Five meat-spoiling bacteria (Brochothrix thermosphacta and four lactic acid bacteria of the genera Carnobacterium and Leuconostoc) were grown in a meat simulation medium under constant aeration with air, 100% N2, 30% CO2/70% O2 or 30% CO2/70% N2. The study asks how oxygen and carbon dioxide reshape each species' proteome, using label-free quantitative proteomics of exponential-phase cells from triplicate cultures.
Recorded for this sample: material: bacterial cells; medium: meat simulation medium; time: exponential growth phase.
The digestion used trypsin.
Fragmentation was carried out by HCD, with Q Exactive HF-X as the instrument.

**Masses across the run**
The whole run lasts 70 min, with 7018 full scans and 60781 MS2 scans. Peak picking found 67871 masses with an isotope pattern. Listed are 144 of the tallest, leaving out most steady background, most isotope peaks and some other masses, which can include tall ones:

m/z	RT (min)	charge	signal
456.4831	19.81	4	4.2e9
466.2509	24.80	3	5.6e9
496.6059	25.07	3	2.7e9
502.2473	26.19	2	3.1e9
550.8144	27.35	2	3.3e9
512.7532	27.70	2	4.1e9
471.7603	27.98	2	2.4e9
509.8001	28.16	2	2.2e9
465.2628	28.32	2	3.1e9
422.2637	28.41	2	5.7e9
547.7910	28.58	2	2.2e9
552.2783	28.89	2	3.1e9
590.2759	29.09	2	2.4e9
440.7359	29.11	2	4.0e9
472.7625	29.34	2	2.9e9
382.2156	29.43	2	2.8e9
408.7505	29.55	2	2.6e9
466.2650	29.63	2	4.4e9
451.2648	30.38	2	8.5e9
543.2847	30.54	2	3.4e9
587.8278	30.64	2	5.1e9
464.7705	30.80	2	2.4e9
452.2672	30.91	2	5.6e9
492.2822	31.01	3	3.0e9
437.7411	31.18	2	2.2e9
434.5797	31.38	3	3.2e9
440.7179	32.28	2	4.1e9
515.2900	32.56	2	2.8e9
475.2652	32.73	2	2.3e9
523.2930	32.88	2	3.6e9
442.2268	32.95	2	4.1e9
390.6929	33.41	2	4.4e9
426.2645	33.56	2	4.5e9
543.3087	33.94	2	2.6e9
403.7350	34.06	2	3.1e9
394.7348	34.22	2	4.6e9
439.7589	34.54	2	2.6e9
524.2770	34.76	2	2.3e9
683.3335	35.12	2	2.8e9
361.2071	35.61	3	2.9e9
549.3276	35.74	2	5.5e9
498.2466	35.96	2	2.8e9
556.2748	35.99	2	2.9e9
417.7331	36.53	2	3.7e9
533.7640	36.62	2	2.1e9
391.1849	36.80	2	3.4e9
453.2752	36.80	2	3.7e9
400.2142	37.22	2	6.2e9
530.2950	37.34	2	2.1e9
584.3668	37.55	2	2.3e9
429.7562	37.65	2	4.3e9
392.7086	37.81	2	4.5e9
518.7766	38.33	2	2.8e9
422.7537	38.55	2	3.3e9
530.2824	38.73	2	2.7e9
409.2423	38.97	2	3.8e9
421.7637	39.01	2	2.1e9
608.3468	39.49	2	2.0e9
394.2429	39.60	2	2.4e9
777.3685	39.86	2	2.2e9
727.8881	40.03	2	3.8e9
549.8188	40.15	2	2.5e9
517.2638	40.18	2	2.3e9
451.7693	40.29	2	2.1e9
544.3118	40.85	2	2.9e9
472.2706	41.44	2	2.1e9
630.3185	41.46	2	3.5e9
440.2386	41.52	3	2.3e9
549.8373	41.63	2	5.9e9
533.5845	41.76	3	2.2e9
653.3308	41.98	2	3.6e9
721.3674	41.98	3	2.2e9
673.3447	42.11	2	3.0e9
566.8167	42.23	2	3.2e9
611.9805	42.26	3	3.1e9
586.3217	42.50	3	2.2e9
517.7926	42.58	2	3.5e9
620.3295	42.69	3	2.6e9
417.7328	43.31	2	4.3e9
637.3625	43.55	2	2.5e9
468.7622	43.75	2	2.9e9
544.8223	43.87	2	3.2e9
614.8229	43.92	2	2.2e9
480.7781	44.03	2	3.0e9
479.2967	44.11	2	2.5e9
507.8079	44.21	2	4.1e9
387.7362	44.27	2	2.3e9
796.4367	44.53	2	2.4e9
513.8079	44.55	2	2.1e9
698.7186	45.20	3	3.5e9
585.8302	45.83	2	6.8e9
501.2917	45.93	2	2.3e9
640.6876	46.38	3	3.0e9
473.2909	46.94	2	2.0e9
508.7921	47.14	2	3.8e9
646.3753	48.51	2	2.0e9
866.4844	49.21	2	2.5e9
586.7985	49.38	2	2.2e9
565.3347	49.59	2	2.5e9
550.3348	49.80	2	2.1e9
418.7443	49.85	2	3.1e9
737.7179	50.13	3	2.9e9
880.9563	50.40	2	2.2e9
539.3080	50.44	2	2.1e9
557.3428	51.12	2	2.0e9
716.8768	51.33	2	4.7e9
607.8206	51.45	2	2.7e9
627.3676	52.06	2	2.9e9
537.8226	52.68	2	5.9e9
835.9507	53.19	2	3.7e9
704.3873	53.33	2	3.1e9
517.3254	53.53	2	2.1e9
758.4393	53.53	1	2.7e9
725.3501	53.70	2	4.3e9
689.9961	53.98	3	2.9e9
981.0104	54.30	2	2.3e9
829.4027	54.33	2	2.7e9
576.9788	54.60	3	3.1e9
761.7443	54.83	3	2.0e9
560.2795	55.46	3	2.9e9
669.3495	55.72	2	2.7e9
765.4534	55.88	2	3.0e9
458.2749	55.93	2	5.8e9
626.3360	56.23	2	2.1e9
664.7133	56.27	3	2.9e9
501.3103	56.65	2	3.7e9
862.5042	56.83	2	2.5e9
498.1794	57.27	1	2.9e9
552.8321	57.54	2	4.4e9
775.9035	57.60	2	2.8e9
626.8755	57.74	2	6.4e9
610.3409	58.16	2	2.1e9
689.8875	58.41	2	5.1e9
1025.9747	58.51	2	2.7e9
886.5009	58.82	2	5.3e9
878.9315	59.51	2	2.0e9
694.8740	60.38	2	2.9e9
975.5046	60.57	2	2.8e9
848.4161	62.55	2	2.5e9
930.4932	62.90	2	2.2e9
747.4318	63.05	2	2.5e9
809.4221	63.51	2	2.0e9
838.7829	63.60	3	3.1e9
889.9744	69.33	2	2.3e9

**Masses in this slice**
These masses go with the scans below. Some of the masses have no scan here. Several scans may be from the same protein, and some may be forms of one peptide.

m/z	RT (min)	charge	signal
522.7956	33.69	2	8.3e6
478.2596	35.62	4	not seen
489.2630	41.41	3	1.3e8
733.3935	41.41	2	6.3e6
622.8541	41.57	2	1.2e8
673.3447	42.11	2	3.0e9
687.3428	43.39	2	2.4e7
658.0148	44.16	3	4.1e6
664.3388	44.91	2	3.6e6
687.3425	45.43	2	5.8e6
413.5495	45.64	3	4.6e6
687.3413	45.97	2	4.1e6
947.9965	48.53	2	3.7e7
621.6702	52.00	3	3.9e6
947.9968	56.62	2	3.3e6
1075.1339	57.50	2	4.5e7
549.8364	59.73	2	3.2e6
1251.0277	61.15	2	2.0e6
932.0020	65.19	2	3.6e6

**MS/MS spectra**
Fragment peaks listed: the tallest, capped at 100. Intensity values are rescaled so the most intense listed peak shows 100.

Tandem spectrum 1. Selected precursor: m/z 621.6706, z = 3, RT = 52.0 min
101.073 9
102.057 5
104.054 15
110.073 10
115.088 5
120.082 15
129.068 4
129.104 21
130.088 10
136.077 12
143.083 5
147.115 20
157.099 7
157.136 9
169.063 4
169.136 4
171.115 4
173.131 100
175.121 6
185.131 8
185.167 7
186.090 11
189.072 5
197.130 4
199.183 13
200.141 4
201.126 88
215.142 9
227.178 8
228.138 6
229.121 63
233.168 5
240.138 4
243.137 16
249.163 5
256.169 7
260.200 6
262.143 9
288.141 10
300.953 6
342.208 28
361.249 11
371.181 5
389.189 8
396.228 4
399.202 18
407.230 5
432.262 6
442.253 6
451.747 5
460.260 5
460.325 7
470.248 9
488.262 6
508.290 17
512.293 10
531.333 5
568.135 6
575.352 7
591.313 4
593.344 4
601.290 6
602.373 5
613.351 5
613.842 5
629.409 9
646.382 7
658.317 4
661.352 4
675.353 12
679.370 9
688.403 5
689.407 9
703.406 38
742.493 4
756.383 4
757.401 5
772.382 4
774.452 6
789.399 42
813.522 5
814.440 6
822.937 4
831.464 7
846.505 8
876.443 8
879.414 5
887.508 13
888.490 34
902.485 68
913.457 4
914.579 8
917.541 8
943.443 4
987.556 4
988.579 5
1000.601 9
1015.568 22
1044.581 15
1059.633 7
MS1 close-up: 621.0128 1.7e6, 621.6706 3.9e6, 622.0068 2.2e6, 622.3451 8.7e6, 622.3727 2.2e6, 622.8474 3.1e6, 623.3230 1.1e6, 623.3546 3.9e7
Match: SIMGVMSLGVGQGADVTIK
Conf.: near certain, 99%
Other contenders: -
Interpreted peaks: {"101.073": "imm(Q)", "104.054": "imm(M)", "129.104": "y(1)-H2O", "130.088": "y(1)-NH3", "147.115": "y(1)", "173.131": "a(2)", "201.126": "b(2)", "260.200": "y(2)", "288.141": "int. MGV", "361.249": "y(3)", "371.181": "b(4)-H2O", "389.189": "b(4)", "407.230": "y(8)-H2O++", "470.248": "b(5)-H2O", "488.262": "b(5)", "575.352": "y(5)", "601.290": "b(6)-H2O", "646.382": "y(6)", "679.370": "y(14)-H2O++", "703.406": "y(7)", "814.440": "y(8)-NH3", "822.937": "y(17)-H2O++", "831.464": "y(8)", "876.443": "b(9)", "888.490": "y(9)", "987.556": "y(10)", "1044.581": "y(11)"}
Apparently also in the isolation window: DLILNYLHDK/2 at m/z 622.35, with b(2) 229.121, y(2) 262.143, b(3) 342.208, y(3) 399.202, y(5) 675.353, y(6) 789.399, y(7) 902.485, y(8) 1015.568

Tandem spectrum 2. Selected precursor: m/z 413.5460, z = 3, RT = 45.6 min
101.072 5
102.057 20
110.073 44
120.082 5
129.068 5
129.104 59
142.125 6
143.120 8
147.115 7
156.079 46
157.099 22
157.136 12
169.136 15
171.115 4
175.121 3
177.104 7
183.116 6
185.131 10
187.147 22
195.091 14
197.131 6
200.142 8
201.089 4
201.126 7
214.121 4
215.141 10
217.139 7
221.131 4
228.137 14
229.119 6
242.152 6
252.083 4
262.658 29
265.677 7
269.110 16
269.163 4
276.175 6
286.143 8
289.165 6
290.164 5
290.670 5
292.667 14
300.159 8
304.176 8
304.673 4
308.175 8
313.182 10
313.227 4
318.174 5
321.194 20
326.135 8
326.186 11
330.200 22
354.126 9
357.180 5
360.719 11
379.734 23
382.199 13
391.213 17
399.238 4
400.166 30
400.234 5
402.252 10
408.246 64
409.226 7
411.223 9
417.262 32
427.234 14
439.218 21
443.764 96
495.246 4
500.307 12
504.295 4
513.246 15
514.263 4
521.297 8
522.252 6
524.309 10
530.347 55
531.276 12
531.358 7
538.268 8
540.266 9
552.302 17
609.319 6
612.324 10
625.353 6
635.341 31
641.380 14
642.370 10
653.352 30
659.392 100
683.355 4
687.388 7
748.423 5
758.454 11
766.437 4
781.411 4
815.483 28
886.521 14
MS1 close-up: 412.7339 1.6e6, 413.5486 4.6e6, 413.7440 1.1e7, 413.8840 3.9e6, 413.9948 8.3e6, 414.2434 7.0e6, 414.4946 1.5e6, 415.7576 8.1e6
Match: DFHIVAETGIH
Conf.: very likely, 90%
Other contenders: -
Interpreted peaks: {"102.057": "imm(E)", "110.073": "imm(H)", "120.082": "imm(F)", "156.079": "y(1)", "214.121": "y(4)++", "269.163": "y(2)", "308.175": "y(3)-H2O", "326.186": "y(3)", "400.166": "b(3)", "409.226": "y(4)-H2O", "427.234": "y(4)", "495.246": "b(4)-H2O", "513.246": "b(4)", "538.268": "y(5)-H2O", "612.324": "b(5)", "683.355": "b(6)"}

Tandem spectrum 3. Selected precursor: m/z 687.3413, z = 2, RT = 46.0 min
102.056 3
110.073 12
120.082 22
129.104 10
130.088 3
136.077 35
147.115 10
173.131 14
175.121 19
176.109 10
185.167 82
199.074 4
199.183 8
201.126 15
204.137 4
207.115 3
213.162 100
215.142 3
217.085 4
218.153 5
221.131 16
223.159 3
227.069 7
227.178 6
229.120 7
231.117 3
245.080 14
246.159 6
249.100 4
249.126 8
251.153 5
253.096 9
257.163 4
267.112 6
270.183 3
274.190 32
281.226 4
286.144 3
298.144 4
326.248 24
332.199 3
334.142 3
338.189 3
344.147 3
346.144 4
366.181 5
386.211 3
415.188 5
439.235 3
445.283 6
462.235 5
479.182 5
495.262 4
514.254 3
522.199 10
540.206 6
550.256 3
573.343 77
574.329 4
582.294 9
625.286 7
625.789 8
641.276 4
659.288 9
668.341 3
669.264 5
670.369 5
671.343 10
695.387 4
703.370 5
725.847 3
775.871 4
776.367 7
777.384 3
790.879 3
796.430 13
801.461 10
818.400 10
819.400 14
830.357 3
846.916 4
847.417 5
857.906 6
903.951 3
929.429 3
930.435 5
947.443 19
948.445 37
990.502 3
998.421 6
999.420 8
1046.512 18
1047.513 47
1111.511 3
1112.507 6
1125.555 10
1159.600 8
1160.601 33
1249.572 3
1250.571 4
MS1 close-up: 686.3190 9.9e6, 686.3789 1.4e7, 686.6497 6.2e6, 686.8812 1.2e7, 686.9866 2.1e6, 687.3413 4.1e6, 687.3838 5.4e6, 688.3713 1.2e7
Match: FTS[+27.9949]DVTLSYQGK
Conf.: toss-up, 40%
Other contenders: -
Interpreted peaks: {"120.082": "imm(F)", "129.104": "y(1)-H2O", "130.088": "y(1)-NH3", "136.077": "imm(Y)", "147.115": "y(1)", "204.137": "y(2)", "221.131": "a(2)", "231.117": "b(2)-H2O", "249.126": "b(2)", "332.199": "y(3)", "346.144": "b(3)-H2O", "479.182": "b(4)", "495.262": "y(4)", "582.294": "y(5)", "695.387": "y(6)", "796.430": "y(7)", "1125.555": "y(10)"}

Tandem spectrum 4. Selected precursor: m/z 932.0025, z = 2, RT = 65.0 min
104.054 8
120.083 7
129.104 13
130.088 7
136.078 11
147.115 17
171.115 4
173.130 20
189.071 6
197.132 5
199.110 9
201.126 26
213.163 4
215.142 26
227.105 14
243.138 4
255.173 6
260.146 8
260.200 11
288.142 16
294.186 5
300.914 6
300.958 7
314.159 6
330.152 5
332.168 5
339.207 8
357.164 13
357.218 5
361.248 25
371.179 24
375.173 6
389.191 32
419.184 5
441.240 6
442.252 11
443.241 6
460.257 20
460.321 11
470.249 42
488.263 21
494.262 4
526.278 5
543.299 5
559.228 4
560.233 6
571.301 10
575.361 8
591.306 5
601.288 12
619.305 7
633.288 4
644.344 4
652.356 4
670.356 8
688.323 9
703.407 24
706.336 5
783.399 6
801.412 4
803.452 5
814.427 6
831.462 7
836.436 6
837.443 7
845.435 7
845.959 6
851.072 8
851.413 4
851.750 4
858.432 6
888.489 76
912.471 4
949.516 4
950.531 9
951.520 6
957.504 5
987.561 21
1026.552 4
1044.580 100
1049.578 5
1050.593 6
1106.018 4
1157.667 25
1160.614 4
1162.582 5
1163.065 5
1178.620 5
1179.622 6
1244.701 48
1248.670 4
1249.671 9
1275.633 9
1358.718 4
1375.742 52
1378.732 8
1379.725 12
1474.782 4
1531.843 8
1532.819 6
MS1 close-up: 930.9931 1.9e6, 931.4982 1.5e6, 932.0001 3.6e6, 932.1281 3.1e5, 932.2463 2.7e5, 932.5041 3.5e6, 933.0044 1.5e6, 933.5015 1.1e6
The same neutral mass as scan 1, at another charge, but 13 min later. Recurring here: scan 1's y(1), y(2), y(3), y(7), y(8), y(9), y(10) and y(11).
Match: SIMGVMSLGVGQGADVTIK
Conf.: near certain, 99%
Other contenders: -
Interpreted peaks: {"104.054": "imm(M)", "129.104": "y(1)-H2O", "130.088": "y(1)-NH3", "147.115": "y(1)", "171.115": "int. LG", "173.130": "a(2)", "189.071": "int. MG", "197.132": "int. TI-H2O", "201.126": "b(2)", "215.142": "int. TI", "260.200": "y(2)", "288.142": "int. MGV", "314.159": "b(3)-H2O", "332.168": "b(3)", "357.218": "int. SLGV", "361.248": "y(3)", "371.179": "b(4)-H2O", "375.173": "int. GVMS", "389.191": "b(4)", "419.184": "int. MGVM", "460.321": "y(4)", "470.249": "b(5)-H2O", "488.263": "b(5)", "591.306": "a(6)", "601.288": "b(6)-H2O", "619.305": "b(6)", "688.323": "b(7)-H2O", "703.407": "y(7)", "706.336": "b(7)", "801.412": "b(8)-H2O", "831.462": "y(8)", "858.432": "b(9)-H2O", "888.489": "y(9)", "957.504": "b(10)-H2O", "987.561": "y(10)", "1044.580": "y(11)", "1157.667": "y(12)", "1244.701": "y(13)", "1358.718": "y(14)-NH3", "1375.742": "y(14)", "1531.843": "y(16)"}

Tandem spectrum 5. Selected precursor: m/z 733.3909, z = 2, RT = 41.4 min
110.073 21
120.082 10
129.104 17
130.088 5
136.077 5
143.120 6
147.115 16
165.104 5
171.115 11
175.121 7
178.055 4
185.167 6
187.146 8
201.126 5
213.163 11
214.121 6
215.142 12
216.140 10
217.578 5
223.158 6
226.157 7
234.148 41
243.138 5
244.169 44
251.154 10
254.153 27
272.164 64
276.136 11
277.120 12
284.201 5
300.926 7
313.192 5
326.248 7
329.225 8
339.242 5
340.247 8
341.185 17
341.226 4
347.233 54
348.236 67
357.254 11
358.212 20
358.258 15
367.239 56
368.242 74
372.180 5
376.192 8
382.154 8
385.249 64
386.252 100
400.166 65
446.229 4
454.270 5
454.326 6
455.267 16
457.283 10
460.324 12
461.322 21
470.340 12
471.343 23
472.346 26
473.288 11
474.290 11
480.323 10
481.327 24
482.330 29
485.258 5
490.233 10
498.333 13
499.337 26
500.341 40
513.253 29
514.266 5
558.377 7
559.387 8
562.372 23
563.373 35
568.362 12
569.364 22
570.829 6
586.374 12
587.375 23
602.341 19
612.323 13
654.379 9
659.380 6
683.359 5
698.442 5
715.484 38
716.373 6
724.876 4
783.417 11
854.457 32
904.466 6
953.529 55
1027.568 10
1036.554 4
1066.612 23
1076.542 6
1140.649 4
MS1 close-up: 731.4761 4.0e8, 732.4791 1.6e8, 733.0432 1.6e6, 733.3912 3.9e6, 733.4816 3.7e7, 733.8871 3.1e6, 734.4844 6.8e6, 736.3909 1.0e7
Against scan 2, this peptide measures about 227.15 Da heavier. Recurring here: scan 2's b(3), b(4), b(5) and b(6). Moved by the same mass: scan 2's y(4) to 654.379 (y(6) here).
Match: DFHIVAETGIHAR
Conf.: near certain, 99%
Other contenders: -
Interpreted peaks: {"110.073": "imm(H)", "120.082": "imm(F)", "175.121": "y(1)", "382.154": "b(3)-H2O", "400.166": "b(3)", "485.258": "a(4)", "513.253": "b(4)", "602.341": "y(11)++", "612.323": "b(5)", "654.379": "y(6)", "683.359": "b(6)", "724.876": "parent-NH3++", "783.417": "y(7)", "854.457": "y(8)", "953.529": "y(9)", "1066.612": "y(10)"}

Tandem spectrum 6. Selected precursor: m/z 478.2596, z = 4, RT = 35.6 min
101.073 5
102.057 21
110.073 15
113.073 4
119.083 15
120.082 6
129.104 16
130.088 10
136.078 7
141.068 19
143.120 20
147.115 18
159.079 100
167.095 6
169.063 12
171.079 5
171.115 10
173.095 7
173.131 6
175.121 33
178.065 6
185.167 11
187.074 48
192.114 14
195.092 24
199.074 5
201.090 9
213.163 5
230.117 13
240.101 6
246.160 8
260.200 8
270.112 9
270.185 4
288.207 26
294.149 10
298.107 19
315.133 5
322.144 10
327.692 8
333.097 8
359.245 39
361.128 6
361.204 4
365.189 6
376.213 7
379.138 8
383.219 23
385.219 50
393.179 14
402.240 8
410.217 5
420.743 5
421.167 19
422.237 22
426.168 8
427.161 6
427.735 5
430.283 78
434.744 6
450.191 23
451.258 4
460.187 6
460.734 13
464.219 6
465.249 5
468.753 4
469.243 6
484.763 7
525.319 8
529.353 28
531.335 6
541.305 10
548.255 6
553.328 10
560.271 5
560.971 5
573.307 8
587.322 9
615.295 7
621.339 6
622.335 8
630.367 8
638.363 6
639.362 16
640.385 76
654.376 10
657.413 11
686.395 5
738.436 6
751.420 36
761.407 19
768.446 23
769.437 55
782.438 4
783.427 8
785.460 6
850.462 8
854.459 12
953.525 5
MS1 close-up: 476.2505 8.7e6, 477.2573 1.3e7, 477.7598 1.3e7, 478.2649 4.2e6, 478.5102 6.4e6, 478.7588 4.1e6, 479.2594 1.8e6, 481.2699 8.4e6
Against scan 5, the neutral mass is about 444.24 Da heavier. Shared peaks include scan 5's y(1), y(6), y(7), y(8) and y(9).
Match: TQSKDFHIVAETGIHAR
Conf.: very likely, 90%
Other contenders: -
Interpreted peaks: {"101.073": "imm(Q)", "102.057": "imm(E)", "110.073": "imm(H)", "120.082": "imm(F)", "175.121": "y(1)", "192.114": "y(3)++", "230.117": "b(2)", "246.160": "y(2)", "327.692": "y(6)++", "383.219": "y(3)", "427.735": "y(8)++", "468.753": "y(9)-NH3++", "553.328": "y(5)", "560.271": "b(5)", "560.971": "y(15)+++", "654.376": "y(6)", "783.427": "y(7)", "854.459": "y(8)", "953.525": "y(9)"}

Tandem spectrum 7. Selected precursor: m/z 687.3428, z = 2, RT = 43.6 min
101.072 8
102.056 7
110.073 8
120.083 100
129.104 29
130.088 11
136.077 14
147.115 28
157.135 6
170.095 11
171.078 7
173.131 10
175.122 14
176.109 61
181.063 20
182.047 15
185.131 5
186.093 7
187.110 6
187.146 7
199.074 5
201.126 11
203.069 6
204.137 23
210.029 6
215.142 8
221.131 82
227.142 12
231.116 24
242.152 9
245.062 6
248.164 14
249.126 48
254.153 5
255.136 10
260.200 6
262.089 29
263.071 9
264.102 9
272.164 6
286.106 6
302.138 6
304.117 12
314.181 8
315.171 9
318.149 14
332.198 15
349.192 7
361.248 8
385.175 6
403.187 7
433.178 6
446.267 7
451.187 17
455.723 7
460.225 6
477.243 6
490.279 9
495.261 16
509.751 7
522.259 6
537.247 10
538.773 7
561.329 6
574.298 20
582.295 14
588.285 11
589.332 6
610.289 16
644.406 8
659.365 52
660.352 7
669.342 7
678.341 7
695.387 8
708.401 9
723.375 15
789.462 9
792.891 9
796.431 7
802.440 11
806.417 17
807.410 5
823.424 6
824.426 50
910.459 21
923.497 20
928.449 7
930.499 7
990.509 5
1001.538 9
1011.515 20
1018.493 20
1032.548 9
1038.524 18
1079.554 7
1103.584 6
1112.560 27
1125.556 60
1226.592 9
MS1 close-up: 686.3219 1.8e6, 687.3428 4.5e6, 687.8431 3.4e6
Match: FTSDVTLS[+27.9949]YQGK
Conf.: likely, 80%
Other contenders: FTSDVT[+27.9949]LSYQGK (long shot, 5%)
Interpreted peaks (first sequence): {"101.072": "imm(Q)", "120.083": "imm(F)", "129.104": "y(1)-H2O", "130.088": "y(1)-NH3", "136.077": "imm(Y)", "147.115": "y(1)", "173.131": "int. VT-CO", "187.110": "y(2)-NH3", "187.146": "int. TL-CO", "201.126": "int. VT", "203.069": "int. SD", "204.137": "y(2)", "215.142": "int. TL", "221.131": "a(2)", "231.116": "b(2)-H2O", "249.126": "b(2)", "286.106": "int. TSD-H2O", "302.138": "int. SDV", "304.117": "int. TSD", "315.171": "y(3)-NH3", "318.149": "b(3)-H2O", "332.198": "y(3)", "403.187": "int. TSDV", "433.178": "b(4)-H2O", "451.187": "b(4)", "495.261": "y(4)", "610.289": "y(5)", "678.341": "parent-H2O++", "723.375": "y(6)", "806.417": "y(7)-H2O", "824.426": "y(7)", "923.497": "y(8)", "1038.524": "y(9)", "1125.556": "y(10)"}

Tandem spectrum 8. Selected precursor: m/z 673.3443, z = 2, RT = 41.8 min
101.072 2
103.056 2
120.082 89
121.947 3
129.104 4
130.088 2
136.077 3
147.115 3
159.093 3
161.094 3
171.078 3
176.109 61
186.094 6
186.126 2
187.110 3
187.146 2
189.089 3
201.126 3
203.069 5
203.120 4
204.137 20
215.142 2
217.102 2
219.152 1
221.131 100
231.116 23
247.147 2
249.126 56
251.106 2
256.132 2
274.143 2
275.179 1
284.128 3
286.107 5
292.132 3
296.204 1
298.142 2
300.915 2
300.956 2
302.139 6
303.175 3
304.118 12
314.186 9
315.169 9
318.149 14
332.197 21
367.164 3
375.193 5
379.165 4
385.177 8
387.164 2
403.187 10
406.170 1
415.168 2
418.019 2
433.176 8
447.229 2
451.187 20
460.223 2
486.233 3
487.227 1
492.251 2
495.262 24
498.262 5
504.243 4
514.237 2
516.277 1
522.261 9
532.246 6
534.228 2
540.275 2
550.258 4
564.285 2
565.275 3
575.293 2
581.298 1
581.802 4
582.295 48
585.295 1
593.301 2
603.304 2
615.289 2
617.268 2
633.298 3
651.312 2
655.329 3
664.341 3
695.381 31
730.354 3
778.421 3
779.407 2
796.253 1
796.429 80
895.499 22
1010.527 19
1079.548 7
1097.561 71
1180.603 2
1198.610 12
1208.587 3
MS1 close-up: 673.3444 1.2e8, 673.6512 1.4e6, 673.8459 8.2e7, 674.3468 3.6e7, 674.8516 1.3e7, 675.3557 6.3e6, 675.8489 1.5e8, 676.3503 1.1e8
Match: FTSDVTLSYQGK
Conf.: near certain, 99%
Other contenders: -
Interpreted peaks: {"101.072": "imm(Q)", "120.082": "imm(F)", "129.104": "y(1)-H2O", "130.088": "y(1)-NH3", "136.077": "imm(Y)", "147.115": "y(1)", "161.094": "int. TS-CO", "171.078": "int. TS-H2O", "186.126": "y(2)-H2O", "187.110": "y(2)-NH3", "187.146": "int. TL-CO", "189.089": "int. TS", "201.126": "int. VT", "203.069": "int. SD", "204.137": "y(2)", "215.142": "int. TL", "221.131": "a(2)", "231.116": "b(2)-H2O", "249.126": "b(2)", "251.106": "int. SY", "284.128": "int. SDV-H2O", "286.107": "int. TSD-H2O", "292.132": "int. YQ", "302.139": "int. SDV", "304.118": "int. TSD", "314.186": "y(3)-H2O", "315.169": "y(3)-NH3", "318.149": "b(3)-H2O", "332.197": "y(3)", "379.165": "int. SYQ", "403.187": "int. TSDV", "433.176": "b(4)-H2O", "451.187": "b(4)", "492.251": "int. LSYQ", "495.262": "y(4)", "522.261": "a(5)", "532.246": "b(5)-H2O", "540.275": "y(10)-H2O++", "550.258": "b(5)", "564.285": "y(5)-H2O", "582.295": "y(5)", "633.298": "b(6)-H2O", "651.312": "b(6)", "664.341": "parent-H2O++", "695.381": "y(6)", "778.421": "y(7)-H2O", "779.407": "y(7)-NH3", "796.429": "y(7)", "895.499": "y(8)", "1010.527": "y(9)", "1079.548": "y(10)-H2O", "1097.561": "y(10)", "1180.603": "y(11)-H2O", "1198.610": "y(11)"}

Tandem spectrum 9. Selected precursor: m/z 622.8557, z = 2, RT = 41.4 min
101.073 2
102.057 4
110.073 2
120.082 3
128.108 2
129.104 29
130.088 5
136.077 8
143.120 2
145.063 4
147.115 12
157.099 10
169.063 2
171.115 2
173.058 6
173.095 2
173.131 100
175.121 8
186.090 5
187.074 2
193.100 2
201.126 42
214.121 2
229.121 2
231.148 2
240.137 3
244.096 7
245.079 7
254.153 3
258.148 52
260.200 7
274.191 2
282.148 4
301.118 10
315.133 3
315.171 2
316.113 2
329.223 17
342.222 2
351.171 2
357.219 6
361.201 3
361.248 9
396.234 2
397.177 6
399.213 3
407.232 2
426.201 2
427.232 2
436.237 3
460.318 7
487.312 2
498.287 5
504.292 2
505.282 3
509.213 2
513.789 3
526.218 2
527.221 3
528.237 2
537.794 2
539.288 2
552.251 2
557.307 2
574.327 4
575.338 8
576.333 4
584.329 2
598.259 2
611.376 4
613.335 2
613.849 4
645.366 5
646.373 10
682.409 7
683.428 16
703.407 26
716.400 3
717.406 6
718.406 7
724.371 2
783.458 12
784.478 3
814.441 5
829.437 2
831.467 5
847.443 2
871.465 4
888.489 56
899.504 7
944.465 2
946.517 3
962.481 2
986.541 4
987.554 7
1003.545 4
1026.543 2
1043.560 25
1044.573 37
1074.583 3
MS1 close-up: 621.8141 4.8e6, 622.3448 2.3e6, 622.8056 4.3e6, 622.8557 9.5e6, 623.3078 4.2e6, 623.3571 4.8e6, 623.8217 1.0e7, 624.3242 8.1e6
Relative to scan 1, the neutral mass is about 618.29 Da lighter. The peaks in common include that scan's y(1), y(2), y(3), y(7), y(8), y(9), y(10) and y(11). Shifted by that mass: that scan's b(9) to 258.148 (b(3) here).
Match: SLGVGQGADVTIK
Conf.: near certain, 99%
Other contenders: -
Interpreted peaks: {"101.073": "imm(Q)", "129.104": "y(1)-H2O", "130.088": "y(1)-NH3", "143.120": "int. LG-CO", "147.115": "y(1)", "157.099": "int. GV", "171.115": "int. LG", "173.131": "a(2)", "186.090": "int. GQ", "187.074": "int. AD", "201.126": "b(2)", "214.121": "int. GVG", "240.137": "b(3)-H2O", "244.096": "int. GAD", "258.148": "b(3)", "260.200": "y(2)", "329.223": "a(4)", "357.219": "b(4)", "361.248": "y(3)", "407.232": "y(8)-H2O++", "436.237": "y(9)-NH3++", "460.318": "y(4)", "513.789": "y(11)-H2O++", "613.849": "parent-H2O++", "703.407": "y(7)", "814.441": "y(8)-NH3", "831.467": "y(8)", "871.465": "y(9)-NH3", "888.489": "y(9)", "987.554": "y(10)", "1044.573": "y(11)"}

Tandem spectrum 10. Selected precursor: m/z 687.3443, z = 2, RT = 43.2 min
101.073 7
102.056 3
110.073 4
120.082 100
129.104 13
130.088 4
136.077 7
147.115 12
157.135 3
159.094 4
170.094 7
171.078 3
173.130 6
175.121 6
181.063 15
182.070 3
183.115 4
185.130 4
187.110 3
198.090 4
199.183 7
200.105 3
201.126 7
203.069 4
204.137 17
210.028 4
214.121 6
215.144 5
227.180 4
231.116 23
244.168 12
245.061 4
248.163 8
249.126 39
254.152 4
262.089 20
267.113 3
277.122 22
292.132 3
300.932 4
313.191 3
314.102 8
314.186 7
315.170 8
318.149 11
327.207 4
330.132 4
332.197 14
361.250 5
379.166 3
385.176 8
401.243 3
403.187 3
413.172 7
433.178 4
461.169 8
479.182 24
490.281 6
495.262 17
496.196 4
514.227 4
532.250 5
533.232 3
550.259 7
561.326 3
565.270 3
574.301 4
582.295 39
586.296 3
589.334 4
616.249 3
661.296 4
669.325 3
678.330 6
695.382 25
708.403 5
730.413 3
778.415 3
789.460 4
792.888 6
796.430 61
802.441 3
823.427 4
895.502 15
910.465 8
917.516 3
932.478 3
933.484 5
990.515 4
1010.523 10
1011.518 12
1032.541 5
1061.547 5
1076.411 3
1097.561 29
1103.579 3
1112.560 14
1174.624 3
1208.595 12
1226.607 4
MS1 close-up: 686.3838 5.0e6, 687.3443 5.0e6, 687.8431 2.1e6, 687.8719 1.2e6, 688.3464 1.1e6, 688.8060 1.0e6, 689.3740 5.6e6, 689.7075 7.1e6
Relative to scan 8, this peptide measures about 28.00 Da heavier. The peaks in common include scan 8's y(3), y(4), y(5), y(6), y(7), y(8), y(9) and y(10). Moved by the same mass: that scan's b(2) to 277.122, b(4) to 479.182, y(11) to 1226.607.
Match: FT[+27.9949]SDVTLSYQGK
Conf.: toss-up, 60%
Other contenders: FTS[+27.9949]DVTLSYQGK (long shot, 30%)
Interpreted peaks (first sequence): {"101.073": "imm(Q)", "120.082": "imm(F)", "129.104": "y(1)-H2O", "130.088": "y(1)-NH3", "136.077": "imm(Y)", "147.115": "y(1)", "173.130": "int. VT-CO", "183.115": "int. VT-H2O", "187.110": "y(2)-NH3", "201.126": "int. VT", "203.069": "int. SD", "204.137": "y(2)", "215.144": "int. TL", "249.126": "a(2)", "277.122": "b(2)", "292.132": "int. YQ", "314.186": "y(3)-H2O", "315.170": "y(3)-NH3", "332.197": "y(3)", "379.166": "int. SYQ", "401.243": "int. VTLS", "403.187": "int. SDVT", "461.169": "b(4)-H2O", "479.182": "b(4)", "495.262": "y(4)", "565.270": "y(5)-NH3", "582.295": "y(5)", "661.296": "b(6)-H2O", "678.330": "parent-H2O++", "695.382": "y(6)", "778.415": "y(7)-H2O", "796.430": "y(7)", "895.502": "y(8)", "1010.523": "y(9)", "1011.518": "y(9) 13C", "1097.561": "y(10)", "1208.595": "y(11)-H2O", "1226.607": "y(11)"}

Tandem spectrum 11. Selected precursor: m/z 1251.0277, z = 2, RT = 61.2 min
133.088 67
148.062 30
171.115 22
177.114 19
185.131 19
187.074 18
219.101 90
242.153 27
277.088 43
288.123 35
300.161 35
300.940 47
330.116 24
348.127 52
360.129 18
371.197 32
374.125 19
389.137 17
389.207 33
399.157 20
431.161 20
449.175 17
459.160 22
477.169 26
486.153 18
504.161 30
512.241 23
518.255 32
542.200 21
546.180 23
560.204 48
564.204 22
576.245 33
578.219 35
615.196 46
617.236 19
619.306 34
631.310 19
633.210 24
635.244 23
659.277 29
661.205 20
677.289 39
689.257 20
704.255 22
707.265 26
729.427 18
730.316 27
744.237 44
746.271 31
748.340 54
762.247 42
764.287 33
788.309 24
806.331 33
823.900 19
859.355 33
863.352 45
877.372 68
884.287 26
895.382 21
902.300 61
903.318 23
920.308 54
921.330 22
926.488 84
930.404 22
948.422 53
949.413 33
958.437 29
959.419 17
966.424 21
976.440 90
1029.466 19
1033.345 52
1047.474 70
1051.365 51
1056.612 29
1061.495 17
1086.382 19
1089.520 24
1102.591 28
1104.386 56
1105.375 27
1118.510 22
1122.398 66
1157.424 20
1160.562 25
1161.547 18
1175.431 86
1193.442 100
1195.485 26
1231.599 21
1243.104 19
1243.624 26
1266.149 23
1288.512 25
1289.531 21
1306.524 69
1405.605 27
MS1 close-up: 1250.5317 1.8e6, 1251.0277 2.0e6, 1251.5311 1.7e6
Match: TDGDDEESAMAAIVEAM[+15.9949]ETEGLAE as its M+1 isotope
Conf.: near certain, 99%
Other contenders: -
Interpreted peaks: {"148.062": "y(1)", "219.101": "y(2)", "242.153": "int. GLA", "288.123": "int. ESA", "300.161": "int. VEA", "330.116": "int. EAM[+15.9949]-H2O", "348.127": "int. EAM[+15.9949]", "371.197": "y(4)-H2O", "374.125": "int. DEE", "389.137": "b(4)", "389.207": "y(4)", "449.175": "int. AM[+15.9949]ET", "477.169": "int. EAM[+15.9949]E", "486.153": "b(5)-H2O", "504.161": "b(5)", "518.255": "y(5)", "615.196": "b(6)-H2O", "619.306": "y(6)", "633.210": "b(6)", "730.316": "y(7)-H2O", "744.237": "b(7)-H2O", "748.340": "y(7)", "762.247": "b(7)", "877.372": "y(8)-H2O", "895.382": "y(8)", "902.300": "b(9)-H2O", "920.308": "b(9)", "948.422": "y(9)-H2O", "966.424": "y(9)", "1033.345": "b(10)-H2O", "1051.365": "b(10)", "1104.386": "b(11)-H2O", "1122.398": "b(11)", "1175.431": "b(12)-H2O", "1193.442": "b(12)", "1243.624": "y(12)-CH4SO", "1288.512": "b(13)-H2O", "1306.524": "b(13)", "1405.605": "b(14)"}

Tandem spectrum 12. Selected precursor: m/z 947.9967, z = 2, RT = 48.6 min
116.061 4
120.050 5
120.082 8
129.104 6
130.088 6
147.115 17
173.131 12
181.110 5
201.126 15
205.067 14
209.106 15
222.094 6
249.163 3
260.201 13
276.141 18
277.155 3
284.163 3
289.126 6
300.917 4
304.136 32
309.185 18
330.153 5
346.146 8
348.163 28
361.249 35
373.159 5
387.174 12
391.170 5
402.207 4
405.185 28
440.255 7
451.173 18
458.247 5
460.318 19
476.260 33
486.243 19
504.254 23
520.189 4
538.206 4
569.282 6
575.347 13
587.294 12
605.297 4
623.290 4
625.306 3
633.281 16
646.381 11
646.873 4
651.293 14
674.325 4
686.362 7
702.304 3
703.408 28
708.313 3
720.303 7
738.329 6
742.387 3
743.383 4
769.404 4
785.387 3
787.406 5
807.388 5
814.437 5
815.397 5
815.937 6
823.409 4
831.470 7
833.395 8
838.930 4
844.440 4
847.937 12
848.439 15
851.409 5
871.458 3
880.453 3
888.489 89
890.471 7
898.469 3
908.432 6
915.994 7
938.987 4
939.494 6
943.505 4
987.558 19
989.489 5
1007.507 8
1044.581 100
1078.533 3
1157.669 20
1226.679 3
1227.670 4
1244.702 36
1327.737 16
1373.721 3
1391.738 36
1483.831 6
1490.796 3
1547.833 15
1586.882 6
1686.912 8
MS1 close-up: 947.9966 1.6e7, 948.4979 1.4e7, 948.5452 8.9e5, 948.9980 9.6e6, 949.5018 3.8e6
Against scan 4, this peptide measures about 31.99 Da heavier. Shared peaks include scan 4's y(4), y(7), y(8), y(9), y(10), y(11), y(12) and y(13). Shifted by that mass: scan 4's b(6) to 651.293, b(7) to 738.329.
Match: SIM[+15.9949]GVM[+15.9949]SLGVGQGADVTIK
Conf.: near certain, 99%
Other contenders: -
Interpreted peaks: {"129.104": "y(1)-H2O", "130.088": "y(1)-NH3", "147.115": "y(1)", "173.131": "a(2)", "201.126": "b(2)", "205.067": "int. M[+15.9949]G", "260.201": "y(2)", "284.163": "b(3)-CH4SO", "304.136": "int. M[+15.9949]GV", "330.153": "b(3)-H2O", "348.163": "b(3)", "361.249": "y(3)", "387.174": "b(4)-H2O", "391.170": "int. GVM[+15.9949]S", "405.185": "b(4)", "440.255": "b(5)-CH4SO", "451.173": "int. M[+15.9949]GVM[+15.9949]", "460.318": "y(4)", "476.260": "a(5)", "486.243": "b(5)-H2O", "504.254": "b(5)", "575.347": "y(5)", "587.294": "b(6)-CH4SO", "633.281": "b(6)-H2O", "646.381": "y(6)", "651.293": "b(6)", "674.325": "b(7)-CH4SO", "703.408": "y(7)", "738.329": "b(7)", "814.437": "y(8)-NH3", "815.937": "y(17)-CH4SO++", "831.470": "y(8)", "833.395": "b(8)-H2O", "838.930": "y(17)-H2O++", "844.440": "b(9)-CH4SO", "847.937": "y(17)++", "848.439": "y(17)++ 13C", "851.409": "b(8)", "871.458": "y(9)-NH3", "888.489": "y(9)", "908.432": "b(9)", "915.994": "parent-CH4SO++", "938.987": "parent-H2O++", "939.494": "parent-H2O++ 13C", "943.505": "b(10)-CH4SO", "987.558": "y(10)", "989.489": "b(10)-H2O", "1007.507": "b(10)", "1044.581": "y(11)", "1157.669": "y(12)", "1226.679": "y(13)-H2O", "1227.670": "y(13)-NH3", "1244.702": "y(13)", "1327.737": "y(14)-CH4SO", "1373.721": "y(14)-H2O", "1391.738": "y(14)", "1483.831": "y(16)-CH4SO", "1490.796": "y(15)", "1547.833": "y(16)"}

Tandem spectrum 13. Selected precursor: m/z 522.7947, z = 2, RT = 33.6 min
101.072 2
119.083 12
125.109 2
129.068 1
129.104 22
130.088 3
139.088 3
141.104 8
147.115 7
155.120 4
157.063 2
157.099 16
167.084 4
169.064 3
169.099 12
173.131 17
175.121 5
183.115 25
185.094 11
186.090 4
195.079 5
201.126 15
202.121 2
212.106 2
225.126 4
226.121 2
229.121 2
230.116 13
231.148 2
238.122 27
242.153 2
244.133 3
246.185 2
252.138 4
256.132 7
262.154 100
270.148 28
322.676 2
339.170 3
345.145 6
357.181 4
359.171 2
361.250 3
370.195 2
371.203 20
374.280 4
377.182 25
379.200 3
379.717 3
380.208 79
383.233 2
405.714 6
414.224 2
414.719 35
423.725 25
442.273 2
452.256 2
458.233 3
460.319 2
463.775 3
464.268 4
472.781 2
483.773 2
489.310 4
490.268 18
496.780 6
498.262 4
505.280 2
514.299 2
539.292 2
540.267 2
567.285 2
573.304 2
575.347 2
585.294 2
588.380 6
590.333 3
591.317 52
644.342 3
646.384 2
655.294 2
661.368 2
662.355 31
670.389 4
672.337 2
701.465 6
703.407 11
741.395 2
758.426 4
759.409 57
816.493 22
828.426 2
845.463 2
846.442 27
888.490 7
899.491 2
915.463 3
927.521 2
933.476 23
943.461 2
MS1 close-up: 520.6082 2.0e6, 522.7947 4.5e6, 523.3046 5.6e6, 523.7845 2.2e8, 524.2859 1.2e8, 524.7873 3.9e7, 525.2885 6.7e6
Against scan 9, this peptide measures about 200.12 Da lighter. The peaks in common include scan 9's y(1), y(3), y(4), y(7) and y(9). Shifted by that mass: scan 9's b(4) to 157.099 (b(2) here).
Match: GVGQGADVTIK
Conf.: very likely, 90%
Other contenders: -
Interpreted peaks: {"101.072": "imm(Q)", "129.104": "a(2)", "130.088": "y(1)-NH3", "139.088": "b(2)-H2O", "147.115": "y(1)", "157.099": "b(2)", "361.250": "y(3)", "460.319": "y(4)", "575.347": "y(5)", "646.384": "y(6)", "703.407": "y(7)", "888.490": "y(9)"}

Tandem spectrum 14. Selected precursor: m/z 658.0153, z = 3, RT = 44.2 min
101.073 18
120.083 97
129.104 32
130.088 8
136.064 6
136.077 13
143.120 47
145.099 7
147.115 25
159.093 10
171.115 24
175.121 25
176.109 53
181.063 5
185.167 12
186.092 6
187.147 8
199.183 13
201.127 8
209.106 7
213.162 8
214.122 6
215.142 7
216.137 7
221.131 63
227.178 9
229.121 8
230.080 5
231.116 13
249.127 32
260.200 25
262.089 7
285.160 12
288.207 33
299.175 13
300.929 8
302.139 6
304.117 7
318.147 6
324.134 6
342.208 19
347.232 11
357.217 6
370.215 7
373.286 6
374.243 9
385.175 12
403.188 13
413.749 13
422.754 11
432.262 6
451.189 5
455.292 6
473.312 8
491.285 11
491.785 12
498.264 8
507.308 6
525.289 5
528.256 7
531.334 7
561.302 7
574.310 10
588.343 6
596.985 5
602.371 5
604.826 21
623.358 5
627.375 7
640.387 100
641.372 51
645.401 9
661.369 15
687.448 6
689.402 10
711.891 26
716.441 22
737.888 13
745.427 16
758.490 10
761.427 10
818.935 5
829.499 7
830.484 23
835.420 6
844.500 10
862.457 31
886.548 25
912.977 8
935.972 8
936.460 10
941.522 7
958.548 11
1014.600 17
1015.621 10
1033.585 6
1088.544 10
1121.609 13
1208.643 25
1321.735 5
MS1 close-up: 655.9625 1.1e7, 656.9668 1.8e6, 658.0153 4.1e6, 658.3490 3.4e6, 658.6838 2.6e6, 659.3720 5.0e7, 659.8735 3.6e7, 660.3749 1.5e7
Relative to scan 8, this peptide measures about 626.35 Da heavier. The peaks in common include that scan's b(2), b(4) and y(1). Moved by the same mass: that scan's y(2) to 830.484 (y(7) here), y(3) to 958.548 (y(8) here), y(4) to 1121.609 (y(9) here), y(5) to 1208.643 (y(10) here), y(6) to 1321.735 (y(11) here).
Match: FTSDVTLSYQGK[+57.0215]DVNLK
Conf.: toss-up, 55%
Other contenders: -
Interpreted peaks: {"101.073": "imm(Q)", "120.083": "imm(F)", "129.104": "y(1)-H2O", "130.088": "y(1)-NH3", "136.077": "imm(Y)", "147.115": "y(1)", "221.131": "a(2)", "231.116": "b(2)-H2O", "249.127": "b(2)", "260.200": "y(2)", "302.139": "int. SDV", "304.117": "int. TSD", "318.147": "b(3)-H2O", "357.217": "y(3)-NH3", "374.243": "y(3)", "403.188": "int. TSDV", "451.189": "b(4)", "473.312": "y(4)", "561.302": "y(9)++", "588.343": "y(5)", "604.826": "y(10)++", "661.369": "y(11)++", "711.891": "y(12)++", "761.427": "y(13)++", "818.935": "y(14)++", "830.484": "y(7)", "862.457": "y(15)++", "912.977": "y(16)++", "941.522": "y(8)-NH3", "958.548": "y(8)", "1121.609": "y(9)", "1208.643": "y(10)", "1321.735": "y(11)"}

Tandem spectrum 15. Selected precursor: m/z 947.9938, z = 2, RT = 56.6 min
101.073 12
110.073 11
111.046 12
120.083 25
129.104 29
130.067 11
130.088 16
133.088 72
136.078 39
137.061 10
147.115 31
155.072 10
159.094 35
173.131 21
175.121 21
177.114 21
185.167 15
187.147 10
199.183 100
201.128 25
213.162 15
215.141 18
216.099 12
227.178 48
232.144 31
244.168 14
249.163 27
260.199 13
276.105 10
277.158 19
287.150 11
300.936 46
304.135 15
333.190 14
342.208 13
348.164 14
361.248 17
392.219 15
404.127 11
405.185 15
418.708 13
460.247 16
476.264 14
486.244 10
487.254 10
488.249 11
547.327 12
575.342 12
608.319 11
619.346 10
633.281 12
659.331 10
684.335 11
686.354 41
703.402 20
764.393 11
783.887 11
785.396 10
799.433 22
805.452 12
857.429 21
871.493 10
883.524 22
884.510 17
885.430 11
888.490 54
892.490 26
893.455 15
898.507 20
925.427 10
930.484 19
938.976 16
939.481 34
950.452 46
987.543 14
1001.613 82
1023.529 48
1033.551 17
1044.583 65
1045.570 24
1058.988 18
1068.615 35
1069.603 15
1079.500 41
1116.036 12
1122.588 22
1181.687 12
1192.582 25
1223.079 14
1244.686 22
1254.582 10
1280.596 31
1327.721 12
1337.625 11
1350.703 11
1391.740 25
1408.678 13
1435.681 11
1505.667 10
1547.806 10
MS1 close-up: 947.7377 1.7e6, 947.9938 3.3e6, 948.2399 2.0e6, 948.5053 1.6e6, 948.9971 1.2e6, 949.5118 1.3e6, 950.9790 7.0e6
Same precursor as scan 12, but 8 min later. Recurring here: scan 12's y(5), y(7), y(9), y(10), y(11), y(13), y(14) and y(16).
Match: SIM[+15.9949]GVM[+15.9949]SLGVGQGADVTIK
Conf.: near certain, 99%
Other contenders: -
Interpreted peaks: {"101.073": "imm(Q)", "129.104": "y(1)-H2O", "130.088": "y(1)-NH3", "147.115": "y(1)", "173.131": "a(2)", "201.128": "b(2)", "260.199": "y(2)", "304.135": "int. M[+15.9949]GV", "348.164": "b(3)", "361.248": "y(3)", "405.185": "b(4)", "486.244": "b(5)-H2O", "575.342": "y(5)", "633.281": "b(6)-H2O", "703.402": "y(7)", "888.490": "y(9)", "938.976": "parent-H2O++", "939.481": "parent-NH3++", "987.543": "y(10)", "1044.583": "y(11)", "1192.582": "b(12)", "1244.686": "y(13)", "1391.740": "y(14)", "1435.681": "b(15)", "1547.806": "y(16)"}

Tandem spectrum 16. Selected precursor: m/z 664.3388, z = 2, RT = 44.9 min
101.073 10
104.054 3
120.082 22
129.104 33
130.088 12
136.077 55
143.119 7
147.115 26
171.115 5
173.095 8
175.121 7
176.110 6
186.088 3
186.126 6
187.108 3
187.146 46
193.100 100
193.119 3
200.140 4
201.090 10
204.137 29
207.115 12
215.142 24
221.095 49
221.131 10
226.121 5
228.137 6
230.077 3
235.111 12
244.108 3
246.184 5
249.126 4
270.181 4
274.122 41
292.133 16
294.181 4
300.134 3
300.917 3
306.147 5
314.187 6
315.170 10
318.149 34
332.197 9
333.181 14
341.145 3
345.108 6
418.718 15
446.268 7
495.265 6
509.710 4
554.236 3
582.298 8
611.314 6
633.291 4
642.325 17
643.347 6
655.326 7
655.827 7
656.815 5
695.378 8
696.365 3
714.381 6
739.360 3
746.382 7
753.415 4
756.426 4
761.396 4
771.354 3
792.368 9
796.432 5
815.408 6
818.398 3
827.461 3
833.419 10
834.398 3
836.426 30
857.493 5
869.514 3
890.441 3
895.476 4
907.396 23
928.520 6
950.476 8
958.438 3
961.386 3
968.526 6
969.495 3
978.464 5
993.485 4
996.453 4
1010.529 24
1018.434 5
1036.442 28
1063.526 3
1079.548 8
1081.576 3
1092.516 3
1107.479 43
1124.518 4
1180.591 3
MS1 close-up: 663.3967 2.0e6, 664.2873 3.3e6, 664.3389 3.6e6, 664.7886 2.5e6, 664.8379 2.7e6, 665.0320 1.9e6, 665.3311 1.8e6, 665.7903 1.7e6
Against scan 8, this peptide measures about 18.01 Da lighter. The peaks in common include that scan's y(1), y(2), y(3), y(4), y(5), y(6), y(7) and y(9). Shifted by that mass: scan 8's b(6) to 633.291, y(10) to 1079.548, y(11) to 1180.591.
Match: FTS[-18.0106]DVTLSYQGK
Conf.: very likely, 85%
Other contenders: -
Interpreted peaks: {"101.073": "imm(Q)", "120.082": "imm(F)", "129.104": "y(1)-H2O", "130.088": "y(1)-NH3", "136.077": "imm(Y)", "147.115": "y(1)", "186.126": "y(2)-H2O", "187.108": "y(2)-NH3", "204.137": "y(2)", "221.131": "a(2)", "249.126": "b(2)", "300.134": "b(3)-H2O", "314.187": "y(3)-H2O", "315.170": "y(3)-NH3", "318.149": "b(3)", "332.197": "y(3)", "495.265": "y(4)", "582.298": "y(5)", "633.291": "b(6)", "655.326": "parent-H2O++", "655.827": "parent-NH3++", "695.378": "y(6)", "746.382": "b(7)", "796.432": "y(7)", "815.408": "b(8)-H2O", "833.419": "b(8)", "978.464": "b(9)-H2O", "993.485": "y(9)-NH3", "1010.529": "y(9)", "1079.548": "y(10)", "1124.518": "b(10)", "1180.591": "y(11)"}

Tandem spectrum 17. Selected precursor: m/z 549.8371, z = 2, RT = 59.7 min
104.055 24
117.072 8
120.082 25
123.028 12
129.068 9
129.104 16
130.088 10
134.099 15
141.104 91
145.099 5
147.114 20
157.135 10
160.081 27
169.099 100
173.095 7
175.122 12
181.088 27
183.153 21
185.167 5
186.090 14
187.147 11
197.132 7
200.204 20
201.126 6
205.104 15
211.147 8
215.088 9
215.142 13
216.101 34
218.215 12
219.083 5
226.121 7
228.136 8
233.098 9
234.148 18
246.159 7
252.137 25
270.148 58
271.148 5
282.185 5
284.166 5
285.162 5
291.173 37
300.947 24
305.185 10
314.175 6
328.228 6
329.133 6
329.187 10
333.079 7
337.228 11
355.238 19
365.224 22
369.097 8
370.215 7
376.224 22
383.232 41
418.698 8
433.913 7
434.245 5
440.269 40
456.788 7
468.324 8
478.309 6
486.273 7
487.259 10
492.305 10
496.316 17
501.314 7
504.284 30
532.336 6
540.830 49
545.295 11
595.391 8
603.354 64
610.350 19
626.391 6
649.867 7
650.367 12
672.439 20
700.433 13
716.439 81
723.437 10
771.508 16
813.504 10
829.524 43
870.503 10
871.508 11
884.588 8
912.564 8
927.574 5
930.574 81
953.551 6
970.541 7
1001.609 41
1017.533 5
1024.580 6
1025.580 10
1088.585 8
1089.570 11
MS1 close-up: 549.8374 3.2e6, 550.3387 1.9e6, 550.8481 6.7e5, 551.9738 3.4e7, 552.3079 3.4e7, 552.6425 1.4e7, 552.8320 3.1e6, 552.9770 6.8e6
Match: PATLLVQAASK
Conf.: near certain, 99%
Other contenders: -
Interpreted peaks: {"129.104": "y(1)-H2O", "130.088": "y(1)-NH3", "141.104": "a(2)", "145.099": "int. AT-CO", "147.114": "y(1)", "169.099": "b(2)", "173.095": "int. AT", "187.147": "int. TL-CO", "197.132": "int. TL-H2O", "215.142": "int. TL", "228.136": "int. VQ", "234.148": "y(2)", "252.137": "b(3)-H2O", "270.148": "b(3)", "305.185": "y(3)", "328.228": "int. TLL", "355.238": "a(4)", "365.224": "b(4)-H2O", "370.215": "int. VQAA", "376.224": "y(4)", "383.232": "b(4)", "456.788": "y(9)-H2O++", "468.324": "a(5)", "478.309": "b(5)-H2O", "486.273": "y(5)-H2O", "487.259": "y(5)-NH3", "492.305": "y(10)-H2O++", "496.316": "b(5)", "501.314": "y(10)++", "504.284": "y(5)", "540.830": "parent-H2O++", "595.391": "b(6)", "603.354": "y(6)", "716.439": "y(7)", "829.524": "y(8)", "912.564": "y(9)-H2O", "930.574": "y(9)", "1001.609": "y(10)"}

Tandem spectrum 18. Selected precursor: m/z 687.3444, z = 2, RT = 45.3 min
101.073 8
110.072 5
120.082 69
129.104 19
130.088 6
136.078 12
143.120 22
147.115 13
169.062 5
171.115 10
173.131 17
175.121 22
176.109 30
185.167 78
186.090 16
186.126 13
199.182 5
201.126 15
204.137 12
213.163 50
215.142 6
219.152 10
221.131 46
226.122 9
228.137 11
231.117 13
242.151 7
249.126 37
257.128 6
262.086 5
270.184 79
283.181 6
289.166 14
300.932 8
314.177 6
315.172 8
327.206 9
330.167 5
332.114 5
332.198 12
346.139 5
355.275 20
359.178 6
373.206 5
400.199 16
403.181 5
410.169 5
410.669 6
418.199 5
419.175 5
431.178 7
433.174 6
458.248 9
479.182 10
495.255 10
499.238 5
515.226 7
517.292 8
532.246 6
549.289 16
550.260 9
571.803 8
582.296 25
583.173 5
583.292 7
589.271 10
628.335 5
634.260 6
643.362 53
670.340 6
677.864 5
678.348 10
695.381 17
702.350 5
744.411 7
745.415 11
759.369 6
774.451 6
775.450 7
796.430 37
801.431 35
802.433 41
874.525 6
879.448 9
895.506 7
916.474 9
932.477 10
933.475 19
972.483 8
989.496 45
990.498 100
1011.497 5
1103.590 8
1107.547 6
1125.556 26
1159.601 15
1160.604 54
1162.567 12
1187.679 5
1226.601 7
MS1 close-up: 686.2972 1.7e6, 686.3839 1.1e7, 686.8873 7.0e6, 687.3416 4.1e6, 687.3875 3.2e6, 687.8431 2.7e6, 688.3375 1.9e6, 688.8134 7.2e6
Relative to scan 8, this peptide measures about 28.00 Da heavier. Recurring here: that scan's b(2), y(1), y(2), y(3), y(5), y(6), y(7) and y(8). Moved by the same mass: that scan's b(4) to 479.182, y(10) to 1125.556, y(11) to 1226.601.
Match: FTS[+27.9949]DVTLSYQGK
Conf.: very likely, 90%
Other contenders: -
Interpreted peaks: {"101.073": "imm(Q)", "120.082": "imm(F)", "129.104": "y(1)-H2O", "130.088": "y(1)-NH3", "136.078": "imm(Y)", "147.115": "y(1)", "186.126": "y(2)-H2O", "204.137": "y(2)", "221.131": "a(2)", "231.117": "b(2)-H2O", "249.126": "b(2)", "315.172": "y(3)-NH3", "332.114": "int. TS[+27.9949]D", "332.198": "y(3)", "346.139": "b(3)-H2O", "479.182": "b(4)", "582.296": "y(5)", "678.348": "y(6)-NH3", "695.381": "y(6)", "796.430": "y(7)", "895.506": "y(8)", "1107.547": "y(10)-H2O", "1125.556": "y(10)", "1226.601": "y(11)"}

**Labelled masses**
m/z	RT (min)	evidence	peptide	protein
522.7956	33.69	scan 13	GVGQGADVTIK	Phosphocarrier protein HPr (A0AB35G1X1)
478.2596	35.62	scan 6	TQSKDFHIVAETGIHAR	Phosphocarrier protein HPr (A0AB35G1X1)
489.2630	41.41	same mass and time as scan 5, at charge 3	DFHIVAETGIHAR	Phosphocarrier protein HPr (A0AB35G1X1)
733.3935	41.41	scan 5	DFHIVAETGIHAR	Phosphocarrier protein HPr (A0AB35G1X1)
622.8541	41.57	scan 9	SLGVGQGADVTIK	Phosphocarrier protein HPr (A0AB35G1X1)
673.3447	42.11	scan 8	FTSDVTLSYQGK	Phosphocarrier protein HPr (A0AB35G1X1)
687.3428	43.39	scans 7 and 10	FTSDVTLS[+27.9949]YQGK (site uncertain)	Phosphocarrier protein HPr (A0AB35G1X1)
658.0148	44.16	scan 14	FTSDVTLSYQGK[+57.0215]DVNLK (uncertain)	Phosphocarrier protein HPr (A0AB35G1X1), if the peptide is right
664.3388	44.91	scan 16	FTS[-18.0106]DVTLSYQGK	Phosphocarrier protein HPr (A0AB35G1X1)
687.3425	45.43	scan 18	FTS[+27.9949]DVTLSYQGK	Phosphocarrier protein HPr (A0AB35G1X1)
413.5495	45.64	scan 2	DFHIVAETGIH	Phosphocarrier protein HPr (A0AB35G1X1)
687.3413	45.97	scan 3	FTS[+27.9949]DVTLSYQGK (only a guess)	Phosphocarrier protein HPr (A0AB35G1X1), if the peptide is right
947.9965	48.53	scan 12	SIM[+15.9949]GVM[+15.9949]SLGVGQGADVTIK	Phosphocarrier protein HPr (A0AB35G1X1)
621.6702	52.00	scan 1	SIMGVMSLGVGQGADVTIK	Phosphocarrier protein HPr (A0AB35G1X1)
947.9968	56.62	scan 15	SIM[+15.9949]GVM[+15.9949]SLGVGQGADVTIK	Phosphocarrier protein HPr (A0AB35G1X1)
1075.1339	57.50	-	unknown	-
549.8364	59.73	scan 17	PATLLVQAASK	Phosphocarrier protein HPr (A0AB35G1X1)
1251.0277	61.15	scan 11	TDGDDEESAMAAIVEAM[+15.9949]ETEGLAE as its M+1 isotope	Phosphocarrier protein HPr (A0AB35G1X1)
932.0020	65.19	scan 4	SIMGVMSLGVGQGADVTIK	Phosphocarrier protein HPr (A0AB35G1X1)

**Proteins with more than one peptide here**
- Scans 1, 2, 4, 5, 6, 7, 8, 9, 10, 11, 12, 13, 15, 16, 17 and 18: 9 peptides of Phosphocarrier protein HPr (KII88_08930, A0AB35G1X1). These scans cover residues 2-41 and 47-89 of its 89 residues. Scans 3 and 14 may belong here too.